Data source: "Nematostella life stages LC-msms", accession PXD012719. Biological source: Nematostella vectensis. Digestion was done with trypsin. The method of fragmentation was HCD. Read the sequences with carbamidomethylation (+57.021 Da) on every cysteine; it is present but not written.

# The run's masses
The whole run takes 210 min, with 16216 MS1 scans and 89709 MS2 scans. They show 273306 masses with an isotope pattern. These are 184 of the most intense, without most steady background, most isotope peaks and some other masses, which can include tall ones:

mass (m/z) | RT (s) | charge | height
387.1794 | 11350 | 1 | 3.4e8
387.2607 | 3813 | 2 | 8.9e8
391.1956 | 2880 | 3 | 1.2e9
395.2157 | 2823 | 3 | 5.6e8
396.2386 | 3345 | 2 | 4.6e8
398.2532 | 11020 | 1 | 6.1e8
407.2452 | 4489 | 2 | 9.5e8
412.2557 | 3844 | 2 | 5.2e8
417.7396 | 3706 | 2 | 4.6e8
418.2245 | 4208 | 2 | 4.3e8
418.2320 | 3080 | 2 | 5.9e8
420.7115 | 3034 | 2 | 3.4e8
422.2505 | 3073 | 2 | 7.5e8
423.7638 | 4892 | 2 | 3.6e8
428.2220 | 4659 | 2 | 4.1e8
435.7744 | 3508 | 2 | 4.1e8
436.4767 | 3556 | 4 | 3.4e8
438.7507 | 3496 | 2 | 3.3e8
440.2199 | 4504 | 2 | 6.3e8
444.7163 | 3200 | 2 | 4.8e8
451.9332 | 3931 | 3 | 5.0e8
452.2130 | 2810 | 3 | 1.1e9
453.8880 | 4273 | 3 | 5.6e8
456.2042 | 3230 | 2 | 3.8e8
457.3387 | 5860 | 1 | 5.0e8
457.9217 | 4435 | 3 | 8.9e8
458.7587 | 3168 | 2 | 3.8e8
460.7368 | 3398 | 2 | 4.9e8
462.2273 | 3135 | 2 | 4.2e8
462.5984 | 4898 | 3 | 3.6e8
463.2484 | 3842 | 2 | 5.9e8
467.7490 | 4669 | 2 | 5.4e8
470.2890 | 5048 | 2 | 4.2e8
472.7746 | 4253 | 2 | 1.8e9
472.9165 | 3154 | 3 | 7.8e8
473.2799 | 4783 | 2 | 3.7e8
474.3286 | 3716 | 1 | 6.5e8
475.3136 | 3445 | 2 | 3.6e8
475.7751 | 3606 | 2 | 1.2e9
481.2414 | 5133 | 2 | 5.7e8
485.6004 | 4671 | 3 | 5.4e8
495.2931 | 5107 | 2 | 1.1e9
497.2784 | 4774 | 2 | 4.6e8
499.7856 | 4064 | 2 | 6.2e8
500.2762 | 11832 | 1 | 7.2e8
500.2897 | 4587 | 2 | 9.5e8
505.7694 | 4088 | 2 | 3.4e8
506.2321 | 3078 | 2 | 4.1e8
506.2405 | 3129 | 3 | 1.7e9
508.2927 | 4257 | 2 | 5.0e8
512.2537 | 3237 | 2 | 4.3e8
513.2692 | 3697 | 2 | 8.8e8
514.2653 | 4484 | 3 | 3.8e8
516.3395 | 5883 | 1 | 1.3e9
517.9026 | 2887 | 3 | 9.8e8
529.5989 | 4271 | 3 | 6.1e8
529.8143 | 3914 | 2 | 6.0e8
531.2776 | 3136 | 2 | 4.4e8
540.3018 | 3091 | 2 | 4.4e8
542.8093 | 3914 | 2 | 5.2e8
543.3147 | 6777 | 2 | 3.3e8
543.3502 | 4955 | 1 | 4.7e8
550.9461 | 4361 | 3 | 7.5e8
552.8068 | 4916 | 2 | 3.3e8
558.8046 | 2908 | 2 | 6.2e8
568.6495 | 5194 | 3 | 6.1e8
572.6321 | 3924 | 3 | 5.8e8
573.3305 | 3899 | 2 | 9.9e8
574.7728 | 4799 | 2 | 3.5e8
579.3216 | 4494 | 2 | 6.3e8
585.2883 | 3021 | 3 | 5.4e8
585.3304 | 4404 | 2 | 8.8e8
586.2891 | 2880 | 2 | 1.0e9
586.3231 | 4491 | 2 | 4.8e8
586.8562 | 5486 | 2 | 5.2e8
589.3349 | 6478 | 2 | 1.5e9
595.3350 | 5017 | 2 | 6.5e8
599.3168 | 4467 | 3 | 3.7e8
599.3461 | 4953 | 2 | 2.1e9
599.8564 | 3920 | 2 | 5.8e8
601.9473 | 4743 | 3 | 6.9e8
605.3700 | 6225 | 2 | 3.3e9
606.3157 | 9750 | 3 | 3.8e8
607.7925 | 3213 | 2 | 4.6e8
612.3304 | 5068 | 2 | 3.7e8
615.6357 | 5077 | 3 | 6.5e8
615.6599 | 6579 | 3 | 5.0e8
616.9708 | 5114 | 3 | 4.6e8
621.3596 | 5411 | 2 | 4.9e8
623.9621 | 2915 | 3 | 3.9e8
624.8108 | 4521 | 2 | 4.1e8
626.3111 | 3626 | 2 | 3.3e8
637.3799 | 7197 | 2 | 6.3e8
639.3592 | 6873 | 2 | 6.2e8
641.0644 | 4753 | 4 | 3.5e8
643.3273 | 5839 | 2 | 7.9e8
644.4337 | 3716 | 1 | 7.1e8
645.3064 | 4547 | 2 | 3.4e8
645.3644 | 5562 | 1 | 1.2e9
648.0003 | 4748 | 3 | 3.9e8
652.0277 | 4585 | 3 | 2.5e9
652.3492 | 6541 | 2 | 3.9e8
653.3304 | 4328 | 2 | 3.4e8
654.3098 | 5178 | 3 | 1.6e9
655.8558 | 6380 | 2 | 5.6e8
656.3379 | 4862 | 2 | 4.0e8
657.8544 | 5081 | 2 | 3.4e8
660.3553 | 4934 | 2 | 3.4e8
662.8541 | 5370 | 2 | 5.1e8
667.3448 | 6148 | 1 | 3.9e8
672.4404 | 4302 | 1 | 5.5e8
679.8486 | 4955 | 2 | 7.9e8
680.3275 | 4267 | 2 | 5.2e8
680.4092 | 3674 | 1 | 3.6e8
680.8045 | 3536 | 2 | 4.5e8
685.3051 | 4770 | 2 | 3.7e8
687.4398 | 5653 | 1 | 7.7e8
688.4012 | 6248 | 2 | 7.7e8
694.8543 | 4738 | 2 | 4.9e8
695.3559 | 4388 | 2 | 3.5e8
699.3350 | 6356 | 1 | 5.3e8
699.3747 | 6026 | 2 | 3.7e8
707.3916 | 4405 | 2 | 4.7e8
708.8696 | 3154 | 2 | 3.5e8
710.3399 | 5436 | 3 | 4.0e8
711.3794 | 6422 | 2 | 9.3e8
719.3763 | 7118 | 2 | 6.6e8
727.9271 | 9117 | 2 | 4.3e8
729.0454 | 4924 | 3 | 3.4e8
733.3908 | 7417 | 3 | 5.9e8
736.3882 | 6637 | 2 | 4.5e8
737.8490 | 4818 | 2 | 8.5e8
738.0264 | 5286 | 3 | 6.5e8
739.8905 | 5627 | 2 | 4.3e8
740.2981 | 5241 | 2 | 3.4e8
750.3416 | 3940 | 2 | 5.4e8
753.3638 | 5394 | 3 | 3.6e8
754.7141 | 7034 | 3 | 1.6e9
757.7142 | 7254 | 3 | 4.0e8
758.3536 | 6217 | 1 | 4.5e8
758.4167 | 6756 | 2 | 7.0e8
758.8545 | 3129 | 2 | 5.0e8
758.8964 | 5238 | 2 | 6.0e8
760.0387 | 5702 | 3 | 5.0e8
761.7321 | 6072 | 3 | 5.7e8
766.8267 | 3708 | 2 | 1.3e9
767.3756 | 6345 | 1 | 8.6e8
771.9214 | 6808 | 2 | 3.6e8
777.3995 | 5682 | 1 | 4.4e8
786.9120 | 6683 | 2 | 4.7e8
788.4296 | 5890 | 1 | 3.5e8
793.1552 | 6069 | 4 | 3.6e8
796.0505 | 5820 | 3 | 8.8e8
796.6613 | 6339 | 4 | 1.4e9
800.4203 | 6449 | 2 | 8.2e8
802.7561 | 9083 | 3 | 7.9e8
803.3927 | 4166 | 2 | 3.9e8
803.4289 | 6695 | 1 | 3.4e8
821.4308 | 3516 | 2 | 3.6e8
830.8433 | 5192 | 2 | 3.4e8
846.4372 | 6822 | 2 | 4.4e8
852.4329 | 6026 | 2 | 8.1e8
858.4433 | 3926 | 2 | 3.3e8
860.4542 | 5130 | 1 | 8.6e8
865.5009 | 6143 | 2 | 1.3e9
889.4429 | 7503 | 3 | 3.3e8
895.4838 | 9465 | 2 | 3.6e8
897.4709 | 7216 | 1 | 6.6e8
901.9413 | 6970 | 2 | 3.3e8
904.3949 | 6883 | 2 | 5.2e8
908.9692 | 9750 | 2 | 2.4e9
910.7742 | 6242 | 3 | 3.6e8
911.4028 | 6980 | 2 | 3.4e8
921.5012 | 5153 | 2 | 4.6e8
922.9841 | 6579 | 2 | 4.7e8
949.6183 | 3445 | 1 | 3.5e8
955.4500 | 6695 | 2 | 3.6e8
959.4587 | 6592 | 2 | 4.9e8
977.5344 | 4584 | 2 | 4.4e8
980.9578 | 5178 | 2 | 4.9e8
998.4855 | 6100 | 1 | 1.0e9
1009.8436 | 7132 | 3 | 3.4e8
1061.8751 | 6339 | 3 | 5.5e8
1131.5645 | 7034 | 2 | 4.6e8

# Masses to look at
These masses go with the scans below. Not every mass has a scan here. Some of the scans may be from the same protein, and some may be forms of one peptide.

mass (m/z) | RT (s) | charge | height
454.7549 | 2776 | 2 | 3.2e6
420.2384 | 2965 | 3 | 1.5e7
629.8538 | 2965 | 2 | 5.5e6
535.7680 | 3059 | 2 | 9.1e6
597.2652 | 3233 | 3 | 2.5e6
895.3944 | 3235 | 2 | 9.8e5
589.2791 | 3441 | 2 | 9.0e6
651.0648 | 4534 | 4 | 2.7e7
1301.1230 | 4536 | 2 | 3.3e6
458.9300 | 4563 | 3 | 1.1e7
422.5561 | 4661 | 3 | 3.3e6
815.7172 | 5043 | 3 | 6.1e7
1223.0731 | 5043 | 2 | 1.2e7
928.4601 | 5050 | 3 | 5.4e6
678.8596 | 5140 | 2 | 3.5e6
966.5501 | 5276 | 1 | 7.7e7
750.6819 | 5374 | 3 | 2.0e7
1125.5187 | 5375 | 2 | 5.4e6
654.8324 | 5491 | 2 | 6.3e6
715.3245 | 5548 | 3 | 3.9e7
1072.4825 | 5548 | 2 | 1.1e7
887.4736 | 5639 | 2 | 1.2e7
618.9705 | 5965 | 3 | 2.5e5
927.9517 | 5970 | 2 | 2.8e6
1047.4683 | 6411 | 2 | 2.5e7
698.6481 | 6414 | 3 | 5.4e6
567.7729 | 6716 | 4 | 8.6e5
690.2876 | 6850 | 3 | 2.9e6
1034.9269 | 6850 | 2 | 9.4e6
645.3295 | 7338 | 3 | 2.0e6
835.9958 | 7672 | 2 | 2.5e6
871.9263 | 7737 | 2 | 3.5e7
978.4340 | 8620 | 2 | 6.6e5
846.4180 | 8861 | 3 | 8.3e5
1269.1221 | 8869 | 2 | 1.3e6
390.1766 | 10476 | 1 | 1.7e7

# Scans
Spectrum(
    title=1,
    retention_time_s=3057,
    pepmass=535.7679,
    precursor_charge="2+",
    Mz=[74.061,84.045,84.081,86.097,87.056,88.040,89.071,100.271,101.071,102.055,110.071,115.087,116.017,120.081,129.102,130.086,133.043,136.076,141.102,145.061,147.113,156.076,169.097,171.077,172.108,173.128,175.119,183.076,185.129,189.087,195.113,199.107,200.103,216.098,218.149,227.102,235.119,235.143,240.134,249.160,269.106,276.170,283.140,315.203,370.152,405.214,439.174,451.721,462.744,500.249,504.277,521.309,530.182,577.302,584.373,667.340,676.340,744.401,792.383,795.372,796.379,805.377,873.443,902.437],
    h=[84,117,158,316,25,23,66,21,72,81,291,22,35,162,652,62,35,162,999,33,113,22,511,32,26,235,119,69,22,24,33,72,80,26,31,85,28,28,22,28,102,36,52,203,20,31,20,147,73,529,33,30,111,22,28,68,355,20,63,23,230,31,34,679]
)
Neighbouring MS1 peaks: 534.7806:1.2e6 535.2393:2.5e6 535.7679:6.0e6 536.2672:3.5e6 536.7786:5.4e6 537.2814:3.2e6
Likeliest peptide: unknown

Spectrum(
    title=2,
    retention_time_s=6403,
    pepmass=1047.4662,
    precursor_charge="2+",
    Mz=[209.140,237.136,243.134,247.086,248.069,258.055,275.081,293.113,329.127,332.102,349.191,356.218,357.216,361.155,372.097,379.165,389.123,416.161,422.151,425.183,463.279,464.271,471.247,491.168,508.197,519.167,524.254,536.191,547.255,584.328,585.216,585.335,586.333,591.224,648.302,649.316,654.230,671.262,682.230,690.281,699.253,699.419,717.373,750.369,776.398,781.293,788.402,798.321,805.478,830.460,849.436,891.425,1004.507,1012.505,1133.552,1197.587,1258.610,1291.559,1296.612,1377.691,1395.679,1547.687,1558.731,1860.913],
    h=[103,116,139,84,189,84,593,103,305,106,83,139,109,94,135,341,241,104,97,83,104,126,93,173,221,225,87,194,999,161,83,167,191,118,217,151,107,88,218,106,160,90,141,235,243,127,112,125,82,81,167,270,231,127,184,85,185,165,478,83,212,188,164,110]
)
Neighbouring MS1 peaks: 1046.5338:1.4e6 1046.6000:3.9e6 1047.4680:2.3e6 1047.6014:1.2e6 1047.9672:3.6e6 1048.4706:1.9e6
Likeliest peptide: NCGGFYVYELDKTPACSL (prob. 99%)
Source protein: UMOD/GP2/OIT3-like D8C domain-containing protein (NEMVEDRAFT_v1g242253, A7S1S9)
Marked peaks: [(379.165, "y3"), (547.255, "y5"), (648.302, "y6"), (776.398, "y7"), (891.425, "y8"), (1004.507, "y9"), (1133.552, "y10"), (1296.612, "y11"), (1395.679, "y12"), (1558.731, "y13"), (275.081, "b2"), (332.102, "b3"), (389.123, "b4"), (536.191, "b5"), (699.253, "b6"), (798.321, "b7"), (1547.687, "b13"), (361.155, "y3-H2O"), (258.055, "b2-NH3"), (372.097, "b4-NH3"), (519.167, "b5-NH3"), (682.230, "b6-NH3"), (781.293, "b7-NH3"), (247.086, "a2"), (508.197, "a5"), (671.262, "a6"), (243.134, "internal EL"), (248.069, "internal CS"), (293.113, "internal YE"), (329.127, "internal PAC"), (357.216, "internal LDK"), (416.161, "internal PACS"), (422.151, "internal CGGF"), (425.183, "internal GGFY")]

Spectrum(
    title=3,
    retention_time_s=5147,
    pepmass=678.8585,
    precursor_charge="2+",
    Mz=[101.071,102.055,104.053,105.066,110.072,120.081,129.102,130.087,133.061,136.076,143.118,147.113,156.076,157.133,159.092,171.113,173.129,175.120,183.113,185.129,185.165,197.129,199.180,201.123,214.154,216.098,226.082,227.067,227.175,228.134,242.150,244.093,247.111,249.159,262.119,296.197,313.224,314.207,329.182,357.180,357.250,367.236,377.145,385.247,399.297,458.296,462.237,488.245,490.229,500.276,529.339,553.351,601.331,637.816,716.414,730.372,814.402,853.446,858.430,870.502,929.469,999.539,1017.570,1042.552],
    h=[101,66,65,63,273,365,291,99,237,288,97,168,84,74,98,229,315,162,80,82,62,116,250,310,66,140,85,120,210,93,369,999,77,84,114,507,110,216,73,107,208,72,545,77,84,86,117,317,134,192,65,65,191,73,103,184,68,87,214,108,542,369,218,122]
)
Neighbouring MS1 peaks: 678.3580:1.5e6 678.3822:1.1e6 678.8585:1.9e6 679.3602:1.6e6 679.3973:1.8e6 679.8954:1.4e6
Likeliest peptide: DQLPWYHGVLK at M+1 (prob. 99%)
Source protein: Crk-like protein (NEMVEDRAFT_v1g233027, A7SCW1)
Marked peaks: [(147.113, "y1"), (553.351, "y5"), (716.414, "y6"), (999.539, "y8"), (500.276, "y8^2"), (244.093, "b2"), (357.180, "b3"), (129.102, "y1-H2O"), (130.087, "y1-NH3"), (226.082, "b2-H2O"), (227.067, "b2-NH3"), (490.229, "b8-H2O^2"), (216.098, "a2"), (329.182, "a3"), (101.071, "immonium Q"), (110.072, "immonium H"), (136.076, "immonium Y"), (159.092, "immonium W")]

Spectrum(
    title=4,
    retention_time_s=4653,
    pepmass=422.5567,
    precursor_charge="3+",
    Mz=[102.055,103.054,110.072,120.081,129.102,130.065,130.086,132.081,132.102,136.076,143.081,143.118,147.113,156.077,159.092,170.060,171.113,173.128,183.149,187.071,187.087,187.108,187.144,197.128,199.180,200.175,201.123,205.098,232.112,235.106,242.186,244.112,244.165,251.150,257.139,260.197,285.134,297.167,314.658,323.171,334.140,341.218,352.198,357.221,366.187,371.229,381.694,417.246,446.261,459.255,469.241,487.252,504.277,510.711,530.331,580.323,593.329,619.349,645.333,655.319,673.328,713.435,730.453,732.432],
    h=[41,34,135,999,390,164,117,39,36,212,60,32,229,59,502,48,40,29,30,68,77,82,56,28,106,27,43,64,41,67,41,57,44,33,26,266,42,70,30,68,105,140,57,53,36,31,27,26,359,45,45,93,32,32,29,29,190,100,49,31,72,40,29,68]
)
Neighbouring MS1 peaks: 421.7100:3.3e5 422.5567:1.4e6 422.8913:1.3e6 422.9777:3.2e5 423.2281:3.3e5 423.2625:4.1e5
Likeliest peptide: KVDGSWFGELK (prob. 99%)
Source protein: Crk-like protein (NEMVEDRAFT_v1g233027, A7SCW1)
Marked peaks: [(147.113, "y1"), (260.197, "y2"), (446.261, "y4"), (593.329, "y5"), (297.167, "y5^2"), (487.252, "b5"), (673.328, "b6"), (129.102, "y1-H2O"), (130.086, "y1-NH3"), (242.186, "y2-H2O"), (371.229, "y3-H2O"), (381.694, "y6-NH3^2"), (469.241, "b5-H2O"), (655.319, "b6-H2O"), (200.175, "a2"), (459.255, "a5"), (645.333, "a6"), (187.071, "internal GE"), (205.098, "internal FG"), (334.140, "internal FGE"), (102.055, "immonium E"), (120.081, "immonium F"), (159.092, "immonium W")]

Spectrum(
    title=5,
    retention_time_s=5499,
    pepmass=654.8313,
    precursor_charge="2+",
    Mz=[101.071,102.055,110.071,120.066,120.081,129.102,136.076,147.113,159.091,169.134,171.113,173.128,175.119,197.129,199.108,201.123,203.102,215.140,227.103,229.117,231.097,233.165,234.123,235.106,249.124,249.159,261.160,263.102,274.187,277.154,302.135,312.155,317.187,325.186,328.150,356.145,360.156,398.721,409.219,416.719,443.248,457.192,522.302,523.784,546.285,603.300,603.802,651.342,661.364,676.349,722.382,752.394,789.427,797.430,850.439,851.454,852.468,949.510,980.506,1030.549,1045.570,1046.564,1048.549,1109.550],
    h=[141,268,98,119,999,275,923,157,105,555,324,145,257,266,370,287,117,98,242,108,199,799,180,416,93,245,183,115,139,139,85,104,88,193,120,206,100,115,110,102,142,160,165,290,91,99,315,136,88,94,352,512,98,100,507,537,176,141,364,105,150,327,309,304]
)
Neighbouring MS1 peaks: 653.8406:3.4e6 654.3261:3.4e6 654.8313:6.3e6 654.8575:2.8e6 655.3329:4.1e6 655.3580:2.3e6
Likeliest peptide: DFPVQGYVEVR (prob. 90%)
Source protein: NADH dehydrogenase [ubiquinone] iron-sulfur protein 3, mitochondrial (NEMVEDRAFT_v1g25207, A7SGV0)
Marked peaks: [(175.119, "y1"), (274.187, "y2"), (722.382, "y6"), (850.439, "y7"), (949.510, "y8"), (1046.564, "y9"), (523.784, "y9^2"), (263.102, "b2"), (360.156, "b3"), (416.719, "y7-H2O^2"), (235.106, "a2"), (325.186, "internal PVQ"), (101.071, "immonium Q"), (102.055, "immonium E"), (120.081, "immonium F"), (136.076, "immonium Y")]
Looks chimeric with: TPEEVTELFSR (2+, m/z 654.33): b2 199.108, b3 328.150, y3 409.219, b4 457.192, y4 522.302, y5 651.342, y6 752.394, y8 980.506, y9 1109.550

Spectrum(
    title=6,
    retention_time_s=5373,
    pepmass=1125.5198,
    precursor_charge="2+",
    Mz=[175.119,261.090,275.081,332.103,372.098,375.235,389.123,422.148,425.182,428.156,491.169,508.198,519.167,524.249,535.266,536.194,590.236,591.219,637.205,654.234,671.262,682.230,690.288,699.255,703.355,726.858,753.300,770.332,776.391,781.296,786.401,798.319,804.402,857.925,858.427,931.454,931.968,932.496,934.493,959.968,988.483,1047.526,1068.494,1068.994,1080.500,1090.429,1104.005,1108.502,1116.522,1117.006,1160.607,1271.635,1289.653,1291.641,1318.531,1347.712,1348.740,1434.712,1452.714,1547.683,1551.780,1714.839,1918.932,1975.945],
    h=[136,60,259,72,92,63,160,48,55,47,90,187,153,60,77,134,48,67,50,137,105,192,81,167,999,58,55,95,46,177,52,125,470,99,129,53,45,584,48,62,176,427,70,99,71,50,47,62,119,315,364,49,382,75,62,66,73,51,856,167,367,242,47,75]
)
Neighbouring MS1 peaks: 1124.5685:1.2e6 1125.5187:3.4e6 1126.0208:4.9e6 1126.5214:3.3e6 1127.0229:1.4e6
Relative to scan 2, the neutral mass is about 156.11 Da heavier. Shared peaks include scan 2's b2, b3, b4, b5, b6, b7 and b13. Shifted by that mass: that scan's y3 to 535.266 (y4 here), y5 to 703.355 (y6 here), y6 to 804.402 (y7 here), y7 to 932.496 (y8 here), y8 to 1047.526 (y9 here).
Likeliest peptide: NCGGFYVYELDKTPACSLR (prob. 99%)
Source protein: UMOD/GP2/OIT3-like D8C domain-containing protein (NEMVEDRAFT_v1g242253, A7S1S9)
Marked peaks: [(175.119, "y1"), (375.235, "y3"), (535.266, "y4"), (703.355, "y6"), (804.402, "y7"), (932.496, "y8"), (1047.526, "y9"), (1160.607, "y10"), (1289.653, "y11"), (1452.714, "y12"), (726.858, "y12^2"), (1551.780, "y13"), (776.391, "y13^2"), (1714.839, "y14"), (857.925, "y14^2"), (931.454, "y15^2"), (1918.932, "y16"), (959.968, "y16^2"), (1975.945, "y17"), (988.483, "y17^2"), (1068.494, "y18^2"), (275.081, "b2"), (332.103, "b3"), (389.123, "b4"), (536.194, "b5"), (699.255, "b6"), (798.319, "b7"), (1090.429, "b9"), (1318.531, "b11"), (1547.683, "b13"), (786.401, "y7-H2O"), (1271.635, "y11-H2O"), (1434.712, "y12-H2O"), (372.098, "b4-NH3"), (519.167, "b5-NH3"), (682.230, "b6-NH3"), (781.296, "b7-NH3"), (508.198, "a5"), (671.262, "a6"), (770.332, "a7"), (1116.522, "precursor-H2O^2"), (1117.006, "precursor-NH3^2"), (422.148, "internal CGGF"), (425.182, "internal GGFY"), (858.427, "y14^2 isotope"), (1068.994, "y18^2 isotope")]

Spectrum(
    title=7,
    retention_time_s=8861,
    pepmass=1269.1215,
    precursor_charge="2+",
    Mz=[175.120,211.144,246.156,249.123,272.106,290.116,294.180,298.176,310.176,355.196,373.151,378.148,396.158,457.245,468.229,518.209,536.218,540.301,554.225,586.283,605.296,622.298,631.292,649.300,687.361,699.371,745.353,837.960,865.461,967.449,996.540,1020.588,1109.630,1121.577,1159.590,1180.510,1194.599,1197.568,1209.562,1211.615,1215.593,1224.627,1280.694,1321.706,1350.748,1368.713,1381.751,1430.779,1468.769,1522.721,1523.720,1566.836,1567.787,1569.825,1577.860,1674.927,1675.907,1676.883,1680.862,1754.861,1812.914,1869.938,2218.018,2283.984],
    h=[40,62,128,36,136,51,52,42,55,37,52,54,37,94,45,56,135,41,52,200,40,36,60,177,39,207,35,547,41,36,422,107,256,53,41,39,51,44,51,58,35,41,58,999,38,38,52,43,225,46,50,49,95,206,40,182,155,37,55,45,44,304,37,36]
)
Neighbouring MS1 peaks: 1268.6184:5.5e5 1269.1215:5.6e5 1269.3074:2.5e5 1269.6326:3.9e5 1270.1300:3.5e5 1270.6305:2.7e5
Likeliest peptide: GTMYTIGDQTFPDLPSIIEFYK at M+1 (prob. 99%)
Source protein: Crk-like protein (NEMVEDRAFT_v1g233027, A7SCW1)
Marked peaks: [(310.176, "y2"), (457.245, "y3"), (586.283, "y4"), (699.371, "y5"), (996.540, "y8"), (1109.630, "y9"), (1224.627, "y10"), (1321.706, "y11"), (1468.769, "y12"), (1569.825, "y13"), (1812.914, "y15"), (1869.938, "y16"), (290.116, "b3"), (554.225, "b5"), (1680.862, "y14-NH3"), (272.106, "b3-H2O"), (536.218, "b5-H2O"), (649.300, "b6-H2O"), (211.144, "internal LP"), (249.123, "internal TF"), (298.176, "internal LPS"), (378.148, "internal TMY-H2O"), (396.158, "internal TMY"), (540.301, "internal PSIIE")]

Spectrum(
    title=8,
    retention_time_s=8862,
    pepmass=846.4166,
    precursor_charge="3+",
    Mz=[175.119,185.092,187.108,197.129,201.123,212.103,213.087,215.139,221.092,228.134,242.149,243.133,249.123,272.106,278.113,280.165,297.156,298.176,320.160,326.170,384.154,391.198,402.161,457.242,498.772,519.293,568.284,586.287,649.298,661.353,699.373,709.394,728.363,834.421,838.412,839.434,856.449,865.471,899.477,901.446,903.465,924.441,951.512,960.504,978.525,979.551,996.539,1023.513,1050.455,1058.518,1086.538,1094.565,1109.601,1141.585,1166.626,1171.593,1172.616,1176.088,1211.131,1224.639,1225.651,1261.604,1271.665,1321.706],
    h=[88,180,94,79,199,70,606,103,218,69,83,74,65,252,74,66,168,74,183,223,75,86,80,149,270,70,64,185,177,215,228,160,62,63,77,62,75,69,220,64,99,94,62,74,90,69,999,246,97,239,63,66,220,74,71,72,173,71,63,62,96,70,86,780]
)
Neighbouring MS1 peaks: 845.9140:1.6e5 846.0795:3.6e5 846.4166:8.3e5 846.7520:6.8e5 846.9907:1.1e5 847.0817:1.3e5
Likeliest peptide: GTMYTIGDQTFPDLPSIIEFYK at M+1 (prob. 90%)
Source protein: Crk-like protein (NEMVEDRAFT_v1g233027, A7SCW1)
Marked peaks: [(457.242, "y3"), (586.287, "y4"), (699.373, "y5"), (899.477, "y7"), (996.539, "y8"), (498.772, "y8^2"), (1224.639, "y10"), (1321.706, "y11"), (661.353, "y11^2"), (568.284, "y4-H2O"), (978.525, "y8-H2O"), (272.106, "b3-H2O"), (649.298, "b6-H2O"), (1050.455, "b10-H2O"), (185.092, "internal PS"), (197.129, "internal TI-H2O"), (201.123, "internal SI"), (213.087, "internal PD"), (215.139, "internal TI"), (243.133, "internal IE"), (249.123, "internal TF"), (280.165, "internal LPS-H2O"), (298.176, "internal LPS"), (326.170, "internal PDL"), (402.161, "internal GDQT"), (1225.651, "y10 isotope")]

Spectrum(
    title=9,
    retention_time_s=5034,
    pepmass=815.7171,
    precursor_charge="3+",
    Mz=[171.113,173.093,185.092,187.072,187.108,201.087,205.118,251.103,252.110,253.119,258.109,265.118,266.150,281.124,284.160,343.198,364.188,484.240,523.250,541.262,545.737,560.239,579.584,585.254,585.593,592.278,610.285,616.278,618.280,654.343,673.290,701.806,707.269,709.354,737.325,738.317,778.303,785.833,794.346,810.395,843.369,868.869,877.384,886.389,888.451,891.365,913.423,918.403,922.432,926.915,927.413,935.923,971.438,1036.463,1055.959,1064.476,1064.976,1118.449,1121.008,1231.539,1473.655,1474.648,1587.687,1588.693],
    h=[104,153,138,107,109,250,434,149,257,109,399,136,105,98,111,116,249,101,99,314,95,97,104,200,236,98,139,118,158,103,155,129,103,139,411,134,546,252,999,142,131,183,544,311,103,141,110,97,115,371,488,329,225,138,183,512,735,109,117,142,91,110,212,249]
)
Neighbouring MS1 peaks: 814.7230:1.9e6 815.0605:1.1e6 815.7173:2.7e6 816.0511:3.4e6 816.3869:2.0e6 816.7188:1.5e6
Likeliest peptide: NHCGTHAPGWLNGANPSVAEGIVS (prob. 99%)
Source protein: UMOD/GP2/OIT3-like D8C domain-containing protein (NEMVEDRAFT_v1g242253, A7S1S9)
Marked peaks: [(205.118, "y2"), (252.110, "b2"), (707.269, "b6"), (778.303, "b7"), (1118.449, "b10"), (1231.539, "b11"), (616.278, "b11^2"), (673.290, "b12^2"), (701.806, "b13^2"), (1473.655, "b14"), (737.325, "b14^2"), (1587.687, "b15"), (794.346, "b15^2"), (886.389, "b17^2"), (935.923, "b18^2"), (971.438, "b19^2"), (1064.476, "b21^2"), (1121.008, "b22^2"), (187.108, "y2-H2O"), (785.833, "b15-NH3^2"), (877.384, "b17-H2O^2"), (926.915, "b18-H2O^2"), (927.413, "b18-NH3^2"), (1055.959, "b21-NH3^2"), (171.113, "internal VA"), (173.093, "internal AE-CO"), (185.092, "internal PS"), (187.072, "internal EG"), (201.087, "internal AE"), (258.109, "internal AEG"), (266.150, "internal PSV-H2O"), (284.160, "internal PSV"), (484.240, "internal PSVAE"), (541.262, "internal PSVAEG"), (1064.976, "b21^2 isotope"), (1474.648, "b14 isotope"), (1588.693, "b15 isotope")]

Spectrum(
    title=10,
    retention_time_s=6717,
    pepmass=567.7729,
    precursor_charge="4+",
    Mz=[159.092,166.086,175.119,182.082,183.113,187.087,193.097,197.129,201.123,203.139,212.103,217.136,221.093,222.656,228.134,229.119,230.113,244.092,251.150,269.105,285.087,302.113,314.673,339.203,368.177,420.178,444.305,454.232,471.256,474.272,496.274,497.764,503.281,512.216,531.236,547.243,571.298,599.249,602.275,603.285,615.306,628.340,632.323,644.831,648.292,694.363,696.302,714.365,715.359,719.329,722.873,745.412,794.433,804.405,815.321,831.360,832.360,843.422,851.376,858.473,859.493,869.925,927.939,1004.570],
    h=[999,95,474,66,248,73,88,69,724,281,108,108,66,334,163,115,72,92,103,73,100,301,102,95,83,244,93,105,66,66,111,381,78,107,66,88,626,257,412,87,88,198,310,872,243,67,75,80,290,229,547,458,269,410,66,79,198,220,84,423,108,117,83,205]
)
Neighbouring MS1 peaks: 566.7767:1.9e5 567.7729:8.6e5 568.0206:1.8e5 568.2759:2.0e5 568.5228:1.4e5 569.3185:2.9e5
Likeliest peptide: EVWDMYGVFFSNHPDLRR (prob. 99%)
Source protein: NADH dehydrogenase [ubiquinone] iron-sulfur protein 3, mitochondrial (NEMVEDRAFT_v1g25207, A7SGV0)
Marked peaks: [(175.119, "y1"), (444.305, "y3"), (222.656, "y3^2"), (497.764, "y8^2"), (571.298, "y9^2"), (644.831, "y10^2"), (694.363, "y11^2"), (722.873, "y12^2"), (804.405, "y13^2"), (869.925, "y14^2"), (229.119, "b2"), (714.365, "y12-NH3^2"), (512.216, "b4-H2O"), (201.123, "a2"), (193.097, "internal YG-CO"), (221.093, "internal YG"), (302.113, "internal WD"), (159.092, "immonium W")]

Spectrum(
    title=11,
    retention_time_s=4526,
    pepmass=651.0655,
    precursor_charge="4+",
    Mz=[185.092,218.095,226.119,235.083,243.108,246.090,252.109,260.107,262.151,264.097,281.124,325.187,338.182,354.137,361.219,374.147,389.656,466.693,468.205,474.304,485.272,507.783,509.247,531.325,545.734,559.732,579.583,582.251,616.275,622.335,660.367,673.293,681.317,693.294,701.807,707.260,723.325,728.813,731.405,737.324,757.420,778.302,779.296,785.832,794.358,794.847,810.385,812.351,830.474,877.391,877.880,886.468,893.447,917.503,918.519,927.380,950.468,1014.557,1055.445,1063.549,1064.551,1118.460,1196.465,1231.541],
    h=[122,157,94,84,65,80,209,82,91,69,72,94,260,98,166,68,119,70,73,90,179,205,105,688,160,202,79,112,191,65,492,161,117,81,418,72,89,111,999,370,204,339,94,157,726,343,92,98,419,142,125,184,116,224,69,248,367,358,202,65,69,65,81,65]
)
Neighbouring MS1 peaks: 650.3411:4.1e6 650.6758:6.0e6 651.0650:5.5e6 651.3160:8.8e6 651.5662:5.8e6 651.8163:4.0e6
Compared with scan 9, the neutral mass is about 156.10 Da heavier. Shared peaks include that scan's b6, b7, b10, b11, b11^2, b12^2, b13^2 and b14^2. Shifted by that mass: scan 9's y2 to 361.219 (y3 here).
Likeliest peptide: NHCGTHAPGWLNGANPSVAEGIVSR (prob. 99%)
Source protein: UMOD/GP2/OIT3-like D8C domain-containing protein (NEMVEDRAFT_v1g242253, A7S1S9)
Marked peaks: [(262.151, "y2"), (361.219, "y3"), (474.304, "y4"), (531.325, "y5"), (660.367, "y6"), (731.405, "y7"), (830.474, "y8"), (917.503, "y9"), (1014.557, "y10"), (507.783, "y10^2"), (252.109, "b2"), (235.083, "b4^2"), (707.260, "b6"), (354.137, "b6^2"), (778.302, "b7"), (389.656, "b7^2"), (260.107, "b7^3"), (466.693, "b9^2"), (1118.460, "b10"), (559.732, "b10^2"), (1231.541, "b11"), (616.275, "b11^2"), (673.293, "b12^2"), (701.807, "b13^2"), (468.205, "b13^3"), (737.324, "b14^2"), (693.294, "b13-NH3^2"), (728.813, "b14-NH3^2"), (785.832, "b15-NH3^2"), (877.391, "b17-H2O^2"), (877.880, "b17-NH3^2"), (185.092, "internal PS"), (226.119, "internal APG"), (243.108, "internal NGA")]

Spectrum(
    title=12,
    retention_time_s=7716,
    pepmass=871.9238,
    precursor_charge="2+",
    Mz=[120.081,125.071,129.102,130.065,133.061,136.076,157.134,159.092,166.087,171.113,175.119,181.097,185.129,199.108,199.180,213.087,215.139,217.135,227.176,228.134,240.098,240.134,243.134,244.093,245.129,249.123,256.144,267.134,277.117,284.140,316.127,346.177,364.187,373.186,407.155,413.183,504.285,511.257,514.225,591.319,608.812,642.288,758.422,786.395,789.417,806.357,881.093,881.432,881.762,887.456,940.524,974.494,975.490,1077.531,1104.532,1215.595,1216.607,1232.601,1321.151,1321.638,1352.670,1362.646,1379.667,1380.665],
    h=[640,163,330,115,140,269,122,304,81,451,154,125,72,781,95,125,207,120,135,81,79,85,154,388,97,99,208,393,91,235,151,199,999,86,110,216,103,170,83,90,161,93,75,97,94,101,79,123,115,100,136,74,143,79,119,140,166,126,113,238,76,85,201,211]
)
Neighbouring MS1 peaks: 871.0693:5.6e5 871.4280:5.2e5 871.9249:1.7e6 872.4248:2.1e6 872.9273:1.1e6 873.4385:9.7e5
Likeliest peptide: KFDISPTWEQFPTF (prob. 99%)
Source protein: NADH dehydrogenase [ubiquinone] iron-sulfur protein 3, mitochondrial (NEMVEDRAFT_v1g25207, A7SGV0)
Marked peaks: [(166.087, "y1"), (267.134, "y2"), (364.187, "y3"), (511.257, "y4"), (1352.670, "y11"), (504.285, "b4"), (591.319, "b5"), (789.417, "b7"), (975.490, "b8"), (1104.532, "b9"), (1232.601, "b10"), (1379.667, "b11"), (249.123, "y2-H2O"), (346.177, "y3-H2O"), (373.186, "b3-H2O"), (1362.646, "b11-NH3"), (642.288, "internal PTWEQ"), (120.081, "immonium F"), (159.092, "immonium W"), (1380.665, "b11 isotope")]

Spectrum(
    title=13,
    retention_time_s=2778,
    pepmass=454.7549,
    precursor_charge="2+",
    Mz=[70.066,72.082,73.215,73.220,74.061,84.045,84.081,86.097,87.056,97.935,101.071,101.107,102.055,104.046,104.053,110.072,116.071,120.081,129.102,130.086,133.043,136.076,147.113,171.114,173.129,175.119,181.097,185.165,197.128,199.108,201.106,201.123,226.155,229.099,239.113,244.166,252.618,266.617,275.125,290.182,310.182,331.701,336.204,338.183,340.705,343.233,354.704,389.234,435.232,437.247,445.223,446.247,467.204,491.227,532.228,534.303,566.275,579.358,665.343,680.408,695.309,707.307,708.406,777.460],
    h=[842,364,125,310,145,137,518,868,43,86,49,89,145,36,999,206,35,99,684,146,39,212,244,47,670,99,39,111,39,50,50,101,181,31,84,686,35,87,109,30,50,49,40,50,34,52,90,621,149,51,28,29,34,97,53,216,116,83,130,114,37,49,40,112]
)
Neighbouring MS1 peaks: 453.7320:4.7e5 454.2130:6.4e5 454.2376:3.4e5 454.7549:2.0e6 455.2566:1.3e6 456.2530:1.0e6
Likeliest peptide: MPTHVVPK (prob. 99%)
Source protein: UMOD/GP2/OIT3-like D8C domain-containing protein (NEMVEDRAFT_v1g242253, A7S1S9)
Marked peaks: [(147.113, "y1"), (244.166, "y2"), (343.233, "y3"), (579.358, "y5"), (290.182, "y5^2"), (680.408, "y6"), (340.705, "y6^2"), (777.460, "y7"), (389.234, "y7^2"), (229.099, "b2"), (467.204, "b4"), (566.275, "b5"), (665.343, "b6"), (129.102, "y1-H2O"), (130.086, "y1-NH3"), (226.155, "y2-H2O"), (331.701, "y6-H2O^2"), (201.106, "a2"), (446.247, "precursor-NH3^2"), (171.114, "internal PT-CO"), (181.097, "internal PT-H2O"), (197.128, "internal VP"), (199.108, "internal PT"), (239.113, "internal TH"), (336.204, "internal HVV"), (338.183, "internal THV"), (435.232, "internal PTHV"), (437.247, "internal THVV"), (534.303, "internal PTHVV"), (70.066, "immonium P"), (72.082, "immonium V"), (74.061, "immonium T"), (84.081, "immonium K-NH3"), (101.107, "immonium K"), (104.053, "immonium M"), (110.072, "immonium H")]

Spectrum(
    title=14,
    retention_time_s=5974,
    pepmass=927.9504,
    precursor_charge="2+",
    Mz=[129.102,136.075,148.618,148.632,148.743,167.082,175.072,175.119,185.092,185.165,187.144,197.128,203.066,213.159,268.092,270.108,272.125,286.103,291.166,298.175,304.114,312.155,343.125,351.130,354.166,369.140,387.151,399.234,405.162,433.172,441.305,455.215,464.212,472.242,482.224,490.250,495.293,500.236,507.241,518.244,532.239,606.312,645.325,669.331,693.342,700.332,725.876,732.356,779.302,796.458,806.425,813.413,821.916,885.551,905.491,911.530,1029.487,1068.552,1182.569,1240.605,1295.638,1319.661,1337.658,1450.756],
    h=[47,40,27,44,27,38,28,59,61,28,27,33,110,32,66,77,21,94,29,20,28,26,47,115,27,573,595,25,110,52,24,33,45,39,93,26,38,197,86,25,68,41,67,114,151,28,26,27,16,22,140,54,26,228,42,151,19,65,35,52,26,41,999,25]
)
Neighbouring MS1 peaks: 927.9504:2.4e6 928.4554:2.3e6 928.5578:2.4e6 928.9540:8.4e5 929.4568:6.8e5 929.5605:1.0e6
Likeliest peptide: DSTTIPGDYVLSVSESGK (prob. 99%)
Source protein: Crk-like protein (NEMVEDRAFT_v1g233027, A7SCW1)
Marked peaks: [(291.166, "y3"), (507.241, "y5"), (606.312, "y6"), (693.342, "y7"), (806.425, "y8"), (905.491, "y9"), (1068.552, "y10"), (1240.605, "y12"), (1337.658, "y13"), (669.331, "y13^2"), (1450.756, "y14"), (725.876, "y14^2"), (203.066, "b2"), (304.114, "b3"), (405.162, "b4"), (518.244, "b5"), (129.102, "y1-H2O"), (1319.661, "y13-H2O"), (286.103, "b3-H2O"), (387.151, "b4-H2O"), (500.236, "b5-H2O"), (175.072, "a2"), (490.250, "a5"), (185.165, "internal VL-CO"), (213.159, "internal VL"), (270.108, "internal PGD"), (433.172, "internal PGDY"), (532.239, "internal PGDYV"), (645.325, "internal PGDYVL"), (136.075, "immonium Y")]

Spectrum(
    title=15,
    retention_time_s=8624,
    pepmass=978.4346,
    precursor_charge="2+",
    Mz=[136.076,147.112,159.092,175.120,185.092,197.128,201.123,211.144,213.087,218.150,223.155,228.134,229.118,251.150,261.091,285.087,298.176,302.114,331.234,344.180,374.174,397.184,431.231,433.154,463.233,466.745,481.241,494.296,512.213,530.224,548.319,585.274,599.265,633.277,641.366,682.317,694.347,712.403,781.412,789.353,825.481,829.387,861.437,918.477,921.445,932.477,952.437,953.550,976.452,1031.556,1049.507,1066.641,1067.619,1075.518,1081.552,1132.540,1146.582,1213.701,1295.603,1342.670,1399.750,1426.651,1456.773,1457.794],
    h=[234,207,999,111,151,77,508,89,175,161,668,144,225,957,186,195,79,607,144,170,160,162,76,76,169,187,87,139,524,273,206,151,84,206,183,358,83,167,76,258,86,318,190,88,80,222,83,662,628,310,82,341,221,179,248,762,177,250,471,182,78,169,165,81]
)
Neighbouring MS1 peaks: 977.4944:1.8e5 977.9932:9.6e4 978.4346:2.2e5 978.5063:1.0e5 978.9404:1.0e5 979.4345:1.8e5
Likeliest peptide: EVWDMYGVFFSNHPDL (prob. 99%)
Source protein: NADH dehydrogenase [ubiquinone] iron-sulfur protein 3, mitochondrial (NEMVEDRAFT_v1g25207, A7SGV0)
Marked peaks: [(344.180, "y3"), (481.241, "y4"), (682.317, "y6"), (829.387, "y7"), (976.452, "y8"), (1075.518, "y9"), (1132.540, "y10"), (1295.603, "y11"), (1426.651, "y12"), (229.118, "b2"), (530.224, "b4"), (463.233, "y4-H2O"), (397.184, "b3-H2O"), (512.213, "b4-H2O"), (201.123, "a2"), (433.154, "internal WDM"), (136.076, "immonium Y"), (159.092, "immonium W")]

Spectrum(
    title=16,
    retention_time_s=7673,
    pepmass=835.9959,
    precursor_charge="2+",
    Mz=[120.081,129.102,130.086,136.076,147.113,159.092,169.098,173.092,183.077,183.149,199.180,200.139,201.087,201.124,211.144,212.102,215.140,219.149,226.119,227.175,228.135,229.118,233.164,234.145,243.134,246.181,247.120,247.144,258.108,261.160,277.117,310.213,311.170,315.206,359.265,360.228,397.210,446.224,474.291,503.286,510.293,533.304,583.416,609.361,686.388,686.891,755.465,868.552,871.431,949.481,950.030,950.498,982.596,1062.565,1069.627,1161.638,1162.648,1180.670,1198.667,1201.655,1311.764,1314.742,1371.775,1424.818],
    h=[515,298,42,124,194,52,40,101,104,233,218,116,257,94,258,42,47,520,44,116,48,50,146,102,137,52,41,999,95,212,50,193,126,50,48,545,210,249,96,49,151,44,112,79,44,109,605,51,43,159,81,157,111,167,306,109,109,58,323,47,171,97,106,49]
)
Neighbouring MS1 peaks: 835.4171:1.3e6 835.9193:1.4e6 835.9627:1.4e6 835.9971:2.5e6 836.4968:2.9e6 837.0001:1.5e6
Likeliest peptide: VFLIESNLPALDIVK (prob. 90%)
Source protein: Peptidase M12B domain-containing protein (NEMVEDRAFT_v1g222694, A7T5R3)
Marked peaks: [(147.113, "y1"), (246.181, "y2"), (359.265, "y3"), (474.291, "y4"), (755.465, "y7"), (868.552, "y8"), (982.596, "y9"), (1069.627, "y10"), (1198.667, "y11"), (1311.764, "y12"), (247.144, "b2"), (360.228, "b3"), (129.102, "y1-H2O"), (130.086, "y1-NH3"), (1180.670, "b11-NH3"), (219.149, "a2"), (169.098, "internal PA"), (183.149, "internal LP-CO"), (199.180, "internal LI-CO"), (200.139, "internal NL-CO"), (201.124, "internal LD-CO"), (211.144, "internal LP"), (215.140, "internal IE-CO"), (227.175, "internal LI"), (228.135, "internal NL"), (229.118, "internal LD"), (233.164, "internal FL-CO"), (243.134, "internal IE"), (261.160, "internal FL"), (397.210, "internal PALD"), (503.286, "internal FLIE"), (510.293, "internal PALDI"), (609.361, "internal PALDIV"), (120.081, "immonium F")]

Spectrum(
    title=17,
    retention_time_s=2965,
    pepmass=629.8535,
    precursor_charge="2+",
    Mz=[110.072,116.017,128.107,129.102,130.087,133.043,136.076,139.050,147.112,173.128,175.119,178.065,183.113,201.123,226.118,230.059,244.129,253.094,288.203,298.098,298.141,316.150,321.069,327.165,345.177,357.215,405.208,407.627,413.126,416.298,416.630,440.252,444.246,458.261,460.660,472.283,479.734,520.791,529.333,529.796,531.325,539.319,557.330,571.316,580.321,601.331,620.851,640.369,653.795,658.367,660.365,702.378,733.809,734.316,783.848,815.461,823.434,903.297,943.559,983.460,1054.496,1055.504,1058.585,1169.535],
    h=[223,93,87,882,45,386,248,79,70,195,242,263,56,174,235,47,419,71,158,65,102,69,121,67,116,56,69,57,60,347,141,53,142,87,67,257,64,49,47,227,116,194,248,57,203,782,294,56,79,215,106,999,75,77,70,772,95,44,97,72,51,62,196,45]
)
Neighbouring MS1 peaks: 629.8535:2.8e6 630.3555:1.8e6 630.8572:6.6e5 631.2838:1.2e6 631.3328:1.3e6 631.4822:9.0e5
Likeliest peptide: VTDKLTPVTER (prob. 99%)
Source protein: Proteasome subunit beta (NEMVEDRAFT_v1g101124, A7S1L2)
Marked peaks: [(175.119, "y1"), (405.208, "y3"), (601.331, "y5"), (702.378, "y6"), (815.461, "y7"), (943.559, "y8"), (472.283, "y8^2"), (1058.585, "y9"), (529.796, "y9^2"), (580.321, "y10^2"), (201.123, "b2"), (316.150, "b3"), (444.246, "b4"), (557.330, "b5"), (520.791, "y9-H2O^2"), (571.316, "y10-H2O^2"), (183.113, "b2-H2O"), (298.141, "b3-H2O"), (539.319, "b5-H2O"), (640.369, "b6-H2O"), (173.128, "a2"), (529.333, "a5"), (620.851, "precursor-H2O^2"), (244.129, "internal DK"), (327.165, "internal TDK-H2O"), (345.177, "internal TDK"), (357.215, "internal DKL"), (458.261, "internal TDKL")]

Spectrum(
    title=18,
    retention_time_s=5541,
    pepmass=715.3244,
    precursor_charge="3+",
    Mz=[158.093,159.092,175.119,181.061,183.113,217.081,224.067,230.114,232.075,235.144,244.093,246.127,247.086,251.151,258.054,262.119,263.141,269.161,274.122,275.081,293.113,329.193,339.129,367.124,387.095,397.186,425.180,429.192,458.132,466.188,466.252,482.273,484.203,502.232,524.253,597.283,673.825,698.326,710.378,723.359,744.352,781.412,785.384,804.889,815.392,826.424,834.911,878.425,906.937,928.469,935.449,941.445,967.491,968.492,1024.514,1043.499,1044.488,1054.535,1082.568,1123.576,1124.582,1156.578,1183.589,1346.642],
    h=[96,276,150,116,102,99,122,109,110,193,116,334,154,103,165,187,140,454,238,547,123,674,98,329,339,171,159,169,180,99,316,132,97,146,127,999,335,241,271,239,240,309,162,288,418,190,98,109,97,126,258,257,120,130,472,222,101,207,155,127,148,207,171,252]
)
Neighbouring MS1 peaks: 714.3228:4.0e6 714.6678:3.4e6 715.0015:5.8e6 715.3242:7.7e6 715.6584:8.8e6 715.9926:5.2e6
Likeliest peptide: NCGGFYVYELDKTPACHL (prob. 99%)
Source protein: UMOD/GP2/OIT3-like D8C domain-containing protein (NEMVEDRAFT_v1g242253, A7S1S9)
Marked peaks: [(269.161, "y2"), (429.192, "y3"), (597.283, "y5"), (698.326, "y6"), (826.424, "y7"), (941.445, "y8"), (1054.535, "y9"), (1183.589, "y10"), (1346.642, "y11"), (673.825, "y11^2"), (723.359, "y12^2"), (804.889, "y13^2"), (878.425, "y14^2"), (906.937, "y15^2"), (935.449, "y16^2"), (275.081, "b2"), (251.151, "y2-H2O"), (258.054, "b2-NH3"), (247.086, "a2"), (262.119, "internal GGF"), (425.180, "internal GGFY"), (466.188, "internal PACH")]

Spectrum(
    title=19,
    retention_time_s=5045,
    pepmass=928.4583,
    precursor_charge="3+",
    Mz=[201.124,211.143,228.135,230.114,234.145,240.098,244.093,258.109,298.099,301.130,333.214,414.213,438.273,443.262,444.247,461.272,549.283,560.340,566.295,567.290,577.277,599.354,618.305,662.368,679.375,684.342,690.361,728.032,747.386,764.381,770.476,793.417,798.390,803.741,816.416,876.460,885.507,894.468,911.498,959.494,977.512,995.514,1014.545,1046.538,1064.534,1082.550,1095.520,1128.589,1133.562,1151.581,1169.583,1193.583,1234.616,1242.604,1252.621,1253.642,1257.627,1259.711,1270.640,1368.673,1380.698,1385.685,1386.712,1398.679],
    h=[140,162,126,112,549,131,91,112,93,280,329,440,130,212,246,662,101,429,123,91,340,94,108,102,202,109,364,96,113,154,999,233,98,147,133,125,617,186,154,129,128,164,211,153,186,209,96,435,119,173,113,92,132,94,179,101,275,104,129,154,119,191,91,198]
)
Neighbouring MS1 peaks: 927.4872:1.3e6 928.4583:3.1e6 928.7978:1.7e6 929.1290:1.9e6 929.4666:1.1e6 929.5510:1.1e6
Likeliest peptide: SIIDHLNTTSSTQQENEDPIVQVSK (prob. 99%)
Source protein: Nucleoporin NSP1-like C-terminal domain-containing protein (NEMVEDRAFT_v1g233147, A7SFN3)
Marked peaks: [(234.145, "y2"), (333.214, "y3"), (461.272, "y4"), (560.340, "y5"), (770.476, "y7"), (885.507, "y8"), (443.262, "y8^2"), (1014.545, "y9"), (1128.589, "y10"), (1257.627, "y11"), (1385.685, "y12"), (201.124, "b2"), (566.295, "b5"), (679.375, "b6"), (793.417, "b7"), (894.468, "b8"), (995.514, "b9"), (1082.550, "b10"), (1169.583, "b11"), (1270.640, "b12"), (1398.679, "b13"), (444.247, "y4-NH3"), (1368.673, "y12-NH3"), (684.342, "y12-H2O^2"), (876.460, "b8-H2O"), (977.512, "b9-H2O"), (1064.534, "b10-H2O"), (1151.581, "b11-H2O"), (1252.621, "b12-H2O"), (211.143, "internal PI"), (228.135, "internal LN"), (230.114, "internal TQ"), (240.098, "internal QE-H2O"), (244.093, "internal EN"), (258.109, "internal QE"), (438.273, "internal PIVQ")]

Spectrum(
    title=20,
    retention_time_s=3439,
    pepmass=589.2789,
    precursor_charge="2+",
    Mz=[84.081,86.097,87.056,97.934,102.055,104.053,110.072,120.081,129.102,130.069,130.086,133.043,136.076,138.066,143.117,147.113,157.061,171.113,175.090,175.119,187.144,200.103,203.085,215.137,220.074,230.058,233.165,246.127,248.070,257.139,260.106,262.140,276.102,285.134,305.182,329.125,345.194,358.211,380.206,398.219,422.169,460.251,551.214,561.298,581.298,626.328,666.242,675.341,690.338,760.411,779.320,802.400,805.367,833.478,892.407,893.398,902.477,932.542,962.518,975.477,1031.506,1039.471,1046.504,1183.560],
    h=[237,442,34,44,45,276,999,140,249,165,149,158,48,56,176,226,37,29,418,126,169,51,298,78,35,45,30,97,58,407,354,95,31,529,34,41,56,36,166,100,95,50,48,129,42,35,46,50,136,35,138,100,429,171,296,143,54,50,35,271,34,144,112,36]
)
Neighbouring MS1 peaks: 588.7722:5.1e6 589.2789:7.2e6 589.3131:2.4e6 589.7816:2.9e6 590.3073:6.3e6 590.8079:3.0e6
Likeliest peptide: MAGIDETGVER (prob. 99%)
Source protein: Proteasome subunit beta (NEMVEDRAFT_v1g101124, A7S1L2)
Marked peaks: [(175.119, "y1"), (460.251, "y4"), (561.298, "y5"), (690.338, "y6"), (805.367, "y7"), (975.477, "y9"), (1046.504, "y10"), (203.085, "b2"), (260.106, "b3"), (175.090, "a2"), (86.097, "immonium L/I"), (102.055, "immonium E"), (104.053, "immonium M")]
Looks chimeric with: HFILDECDK (2+, m/z 588.77): y1 147.113, y2 262.140, b2 285.134, b3 398.219, y3 422.169, y4 551.214, b5 626.328, y5 666.242, y6 779.320, y7 892.407, y8 1039.471

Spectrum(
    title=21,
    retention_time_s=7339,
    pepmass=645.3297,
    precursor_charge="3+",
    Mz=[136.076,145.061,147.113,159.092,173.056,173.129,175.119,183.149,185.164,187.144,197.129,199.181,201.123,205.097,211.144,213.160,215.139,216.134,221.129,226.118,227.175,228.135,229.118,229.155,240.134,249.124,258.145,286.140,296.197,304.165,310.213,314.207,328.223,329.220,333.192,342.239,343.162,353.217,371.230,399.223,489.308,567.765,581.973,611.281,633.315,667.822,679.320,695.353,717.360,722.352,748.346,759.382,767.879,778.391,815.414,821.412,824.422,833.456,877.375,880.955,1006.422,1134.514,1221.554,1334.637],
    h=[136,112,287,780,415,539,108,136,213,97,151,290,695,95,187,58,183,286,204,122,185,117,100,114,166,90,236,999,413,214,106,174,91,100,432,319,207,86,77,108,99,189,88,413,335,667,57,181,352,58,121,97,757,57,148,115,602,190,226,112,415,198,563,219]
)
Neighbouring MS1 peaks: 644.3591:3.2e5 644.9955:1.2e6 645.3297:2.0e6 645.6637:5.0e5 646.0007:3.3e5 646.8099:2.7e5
Likeliest peptide: GDILTVISKEEDNWWK at M+1 (prob. 99%)
Source protein: Crk-like protein (NEMVEDRAFT_v1g233027, A7SCW1)
Marked peaks: [(147.113, "y1"), (333.192, "y2"), (633.315, "y4"), (748.346, "y5"), (1006.422, "y7"), (1134.514, "y8"), (567.765, "y8^2"), (1221.554, "y9"), (611.281, "y9^2"), (1334.637, "y10"), (667.822, "y10^2"), (717.360, "y11^2"), (767.879, "y12^2"), (824.422, "y13^2"), (173.056, "b2"), (286.140, "b3"), (399.223, "b4"), (815.414, "y13-H2O^2"), (145.061, "a2"), (258.145, "a3"), (371.230, "a4"), (173.129, "internal TV-CO"), (185.164, "internal VI-CO"), (187.144, "internal LT-CO"), (197.129, "internal LT-H2O"), (199.181, "internal IL-CO"), (201.123, "internal TV"), (213.160, "internal VI"), (215.139, "internal LT"), (216.134, "internal SK"), (227.175, "internal IL"), (229.118, "internal DI"), (296.197, "internal LTV-H2O"), (310.213, "internal ILT-H2O"), (314.207, "internal LTV"), (328.223, "internal ILT"), (329.220, "internal ISK"), (159.092, "immonium W")]

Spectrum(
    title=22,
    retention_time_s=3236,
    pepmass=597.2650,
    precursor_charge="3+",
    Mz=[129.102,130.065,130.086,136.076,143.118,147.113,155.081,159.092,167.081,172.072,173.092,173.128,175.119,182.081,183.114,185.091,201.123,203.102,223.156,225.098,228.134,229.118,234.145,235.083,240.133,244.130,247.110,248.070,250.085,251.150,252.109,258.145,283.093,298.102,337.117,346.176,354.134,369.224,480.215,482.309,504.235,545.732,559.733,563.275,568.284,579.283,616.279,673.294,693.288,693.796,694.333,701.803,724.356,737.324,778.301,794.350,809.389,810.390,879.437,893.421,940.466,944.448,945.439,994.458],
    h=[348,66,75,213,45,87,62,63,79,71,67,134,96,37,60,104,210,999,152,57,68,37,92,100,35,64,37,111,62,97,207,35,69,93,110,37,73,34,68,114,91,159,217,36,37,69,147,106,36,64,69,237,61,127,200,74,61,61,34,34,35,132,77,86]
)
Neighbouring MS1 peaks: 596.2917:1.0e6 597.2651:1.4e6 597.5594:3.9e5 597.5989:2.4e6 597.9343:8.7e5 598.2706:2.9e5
Against scan 9, this peptide measures about 655.36 Da lighter. Shared peaks include scan 9's b2, b7, b11^2, b12^2, b13^2, b14^2 and b15^2.
Likeliest peptide: NHCGTHAPGWLNGANPS (prob. 99%)
Source protein: UMOD/GP2/OIT3-like D8C domain-containing protein (NEMVEDRAFT_v1g242253, A7S1S9)
Marked peaks: [(203.102, "y2"), (252.109, "b2"), (235.083, "b4^2"), (354.134, "b6^2"), (778.301, "b7"), (559.733, "b10^2"), (616.279, "b11^2"), (673.294, "b12^2"), (701.803, "b13^2"), (737.324, "b14^2"), (794.350, "b15^2"), (185.091, "y2-H2O"), (994.458, "y10-H2O"), (693.288, "b13-NH3^2"), (155.081, "internal PG"), (172.072, "internal NG"), (228.134, "internal LN"), (568.284, "internal PGWLN"), (159.092, "immonium W")]

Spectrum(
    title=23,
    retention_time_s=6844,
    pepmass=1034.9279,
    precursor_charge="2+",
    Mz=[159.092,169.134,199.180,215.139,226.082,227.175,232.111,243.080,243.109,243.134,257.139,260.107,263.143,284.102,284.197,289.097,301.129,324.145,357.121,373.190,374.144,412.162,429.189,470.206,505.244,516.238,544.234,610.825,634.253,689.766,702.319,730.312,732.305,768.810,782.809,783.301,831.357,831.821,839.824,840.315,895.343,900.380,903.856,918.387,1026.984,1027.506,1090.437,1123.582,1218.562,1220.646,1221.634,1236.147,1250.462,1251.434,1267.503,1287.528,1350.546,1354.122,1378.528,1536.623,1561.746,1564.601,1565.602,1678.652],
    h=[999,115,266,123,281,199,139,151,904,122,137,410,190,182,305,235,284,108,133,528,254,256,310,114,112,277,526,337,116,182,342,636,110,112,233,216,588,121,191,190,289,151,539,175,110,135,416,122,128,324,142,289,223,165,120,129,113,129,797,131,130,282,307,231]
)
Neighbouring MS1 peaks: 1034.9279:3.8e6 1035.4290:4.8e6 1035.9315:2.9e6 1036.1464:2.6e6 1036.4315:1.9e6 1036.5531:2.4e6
Likeliest peptide: VCFHWTSGDCQWNQMI (prob. 99%)
Source protein: UMOD/GP2/OIT3-like D8C domain-containing protein (NEMVEDRAFT_v1g242253, A7S1S9)
Marked peaks: [(263.143, "y2"), (505.244, "y4"), (260.107, "b2"), (544.234, "b4"), (730.312, "b5"), (831.357, "b6"), (918.387, "b7"), (1090.437, "b9"), (1250.462, "b10"), (1378.528, "b11"), (689.766, "b11^2"), (1564.601, "b12"), (782.809, "b12^2"), (1678.652, "b13"), (839.824, "b13^2"), (903.856, "b14^2"), (373.190, "y3-H2O"), (900.380, "b7-H2O"), (895.343, "b14-NH3^2"), (232.111, "a2"), (516.238, "a4"), (702.319, "a5"), (243.109, "internal NQ"), (289.097, "internal CQ"), (301.129, "internal WN"), (324.145, "internal HW"), (429.189, "internal QWN"), (159.092, "immonium W"), (1565.602, "b12 isotope")]

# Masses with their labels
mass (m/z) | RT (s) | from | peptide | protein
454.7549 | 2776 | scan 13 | MPTHVVPK | UMOD/GP2/OIT3-like D8C domain-containing protein (A7S1S9)
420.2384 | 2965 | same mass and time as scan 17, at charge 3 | VTDKLTPVTER | Proteasome subunit beta (A7S1L2)
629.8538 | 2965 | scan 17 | VTDKLTPVTER | Proteasome subunit beta (A7S1L2)
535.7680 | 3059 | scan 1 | unlabelled | -
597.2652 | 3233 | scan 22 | NHCGTHAPGWLNGANPS | UMOD/GP2/OIT3-like D8C domain-containing protein (A7S1S9)
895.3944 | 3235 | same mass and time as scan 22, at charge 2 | NHCGTHAPGWLNGANPS | UMOD/GP2/OIT3-like D8C domain-containing protein (A7S1S9)
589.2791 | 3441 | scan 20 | MAGIDETGVER | Proteasome subunit beta (A7S1L2)
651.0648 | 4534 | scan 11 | NHCGTHAPGWLNGANPSVAEGIVSR | UMOD/GP2/OIT3-like D8C domain-containing protein (A7S1S9)
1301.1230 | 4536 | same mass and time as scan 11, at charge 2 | NHCGTHAPGWLNGANPSVAEGIVSR | UMOD/GP2/OIT3-like D8C domain-containing protein (A7S1S9)
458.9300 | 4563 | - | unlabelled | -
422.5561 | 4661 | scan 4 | KVDGSWFGELK | Crk-like protein (A7SCW1)
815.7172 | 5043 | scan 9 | NHCGTHAPGWLNGANPSVAEGIVS | UMOD/GP2/OIT3-like D8C domain-containing protein (A7S1S9)
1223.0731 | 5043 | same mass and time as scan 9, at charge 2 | NHCGTHAPGWLNGANPSVAEGIVS | UMOD/GP2/OIT3-like D8C domain-containing protein (A7S1S9)
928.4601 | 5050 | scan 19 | SIIDHLNTTSSTQQENEDPIVQVSK | Nucleoporin NSP1-like C-terminal domain-containing protein (A7SFN3)
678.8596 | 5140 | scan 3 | DQLPWYHGVLK at M+1 | Crk-like protein (A7SCW1)
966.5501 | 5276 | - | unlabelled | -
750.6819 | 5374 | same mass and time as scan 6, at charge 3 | NCGGFYVYELDKTPACSLR | UMOD/GP2/OIT3-like D8C domain-containing protein (A7S1S9)
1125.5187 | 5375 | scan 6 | NCGGFYVYELDKTPACSLR | UMOD/GP2/OIT3-like D8C domain-containing protein (A7S1S9)
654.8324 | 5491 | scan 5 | DFPVQGYVEVR | NADH dehydrogenase [ubiquinone] iron-sulfur protein 3, mitochondrial (A7SGV0)
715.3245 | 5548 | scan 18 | NCGGFYVYELDKTPACHL | UMOD/GP2/OIT3-like D8C domain-containing protein (A7S1S9)
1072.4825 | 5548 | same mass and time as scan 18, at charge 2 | NCGGFYVYELDKTPACHL | UMOD/GP2/OIT3-like D8C domain-containing protein (A7S1S9)
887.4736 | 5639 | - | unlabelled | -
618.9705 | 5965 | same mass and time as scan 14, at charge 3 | DSTTIPGDYVLSVSESGK | Crk-like protein (A7SCW1)
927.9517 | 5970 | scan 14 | DSTTIPGDYVLSVSESGK | Crk-like protein (A7SCW1)
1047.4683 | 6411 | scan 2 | NCGGFYVYELDKTPACSL | UMOD/GP2/OIT3-like D8C domain-containing protein (A7S1S9)
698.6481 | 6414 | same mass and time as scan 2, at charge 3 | NCGGFYVYELDKTPACSL | UMOD/GP2/OIT3-like D8C domain-containing protein (A7S1S9)
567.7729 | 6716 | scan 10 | EVWDMYGVFFSNHPDLRR | NADH dehydrogenase [ubiquinone] iron-sulfur protein 3, mitochondrial (A7SGV0)
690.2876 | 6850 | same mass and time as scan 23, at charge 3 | VCFHWTSGDCQWNQMI | UMOD/GP2/OIT3-like D8C domain-containing protein (A7S1S9)
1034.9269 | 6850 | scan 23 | VCFHWTSGDCQWNQMI | UMOD/GP2/OIT3-like D8C domain-containing protein (A7S1S9)
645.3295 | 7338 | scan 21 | GDILTVISKEEDNWWK at M+1 | Crk-like protein (A7SCW1)
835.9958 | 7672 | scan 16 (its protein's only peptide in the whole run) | VFLIESNLPALDIVK | Peptidase M12B domain-containing protein (A7T5R3) (rests on one peptide)
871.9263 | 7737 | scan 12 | KFDISPTWEQFPTF | NADH dehydrogenase [ubiquinone] iron-sulfur protein 3, mitochondrial (A7SGV0)
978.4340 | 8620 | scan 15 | EVWDMYGVFFSNHPDL | NADH dehydrogenase [ubiquinone] iron-sulfur protein 3, mitochondrial (A7SGV0)
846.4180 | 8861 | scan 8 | GTMYTIGDQTFPDLPSIIEFYK at M+1 | Crk-like protein (A7SCW1)
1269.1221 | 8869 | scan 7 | GTMYTIGDQTFPDLPSIIEFYK at M+1 | Crk-like protein (A7SCW1)
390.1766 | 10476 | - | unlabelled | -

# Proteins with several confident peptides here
- Scans 2, 6, 9, 11, 13, 18, 22 and 23: 8 peptides of UMOD/GP2/OIT3-like D8C domain-containing protein (NEMVEDRAFT_v1g242253, A7S1S9). These scans cover residues 66-98, 100-115, 119-136 and 266-284 of its 666 residues.
- Scans 3, 4, 7, 8, 14 and 21: 5 peptides of Crk-like protein (NEMVEDRAFT_v1g233027, A7SCW1). These scans cover residues 5-15, 35-52, 62-83, 124-139 and 239-249 of its 275 residues.
- Scans 5, 10, 12 and 15: 4 peptides of NADH dehydrogenase [ubiquinone] iron-sulfur protein 3, mitochondrial (NEMVEDRAFT_v1g25207, A7SGV0). These scans cover residues 112-129, 144-154 and 175-188 of its 193 residues.
- Scans 17 and 20: 2 peptides of Proteasome subunit beta (NEMVEDRAFT_v1g101124, A7S1L2). These scans cover residues 27-37 and 173-183 of its 197 residues.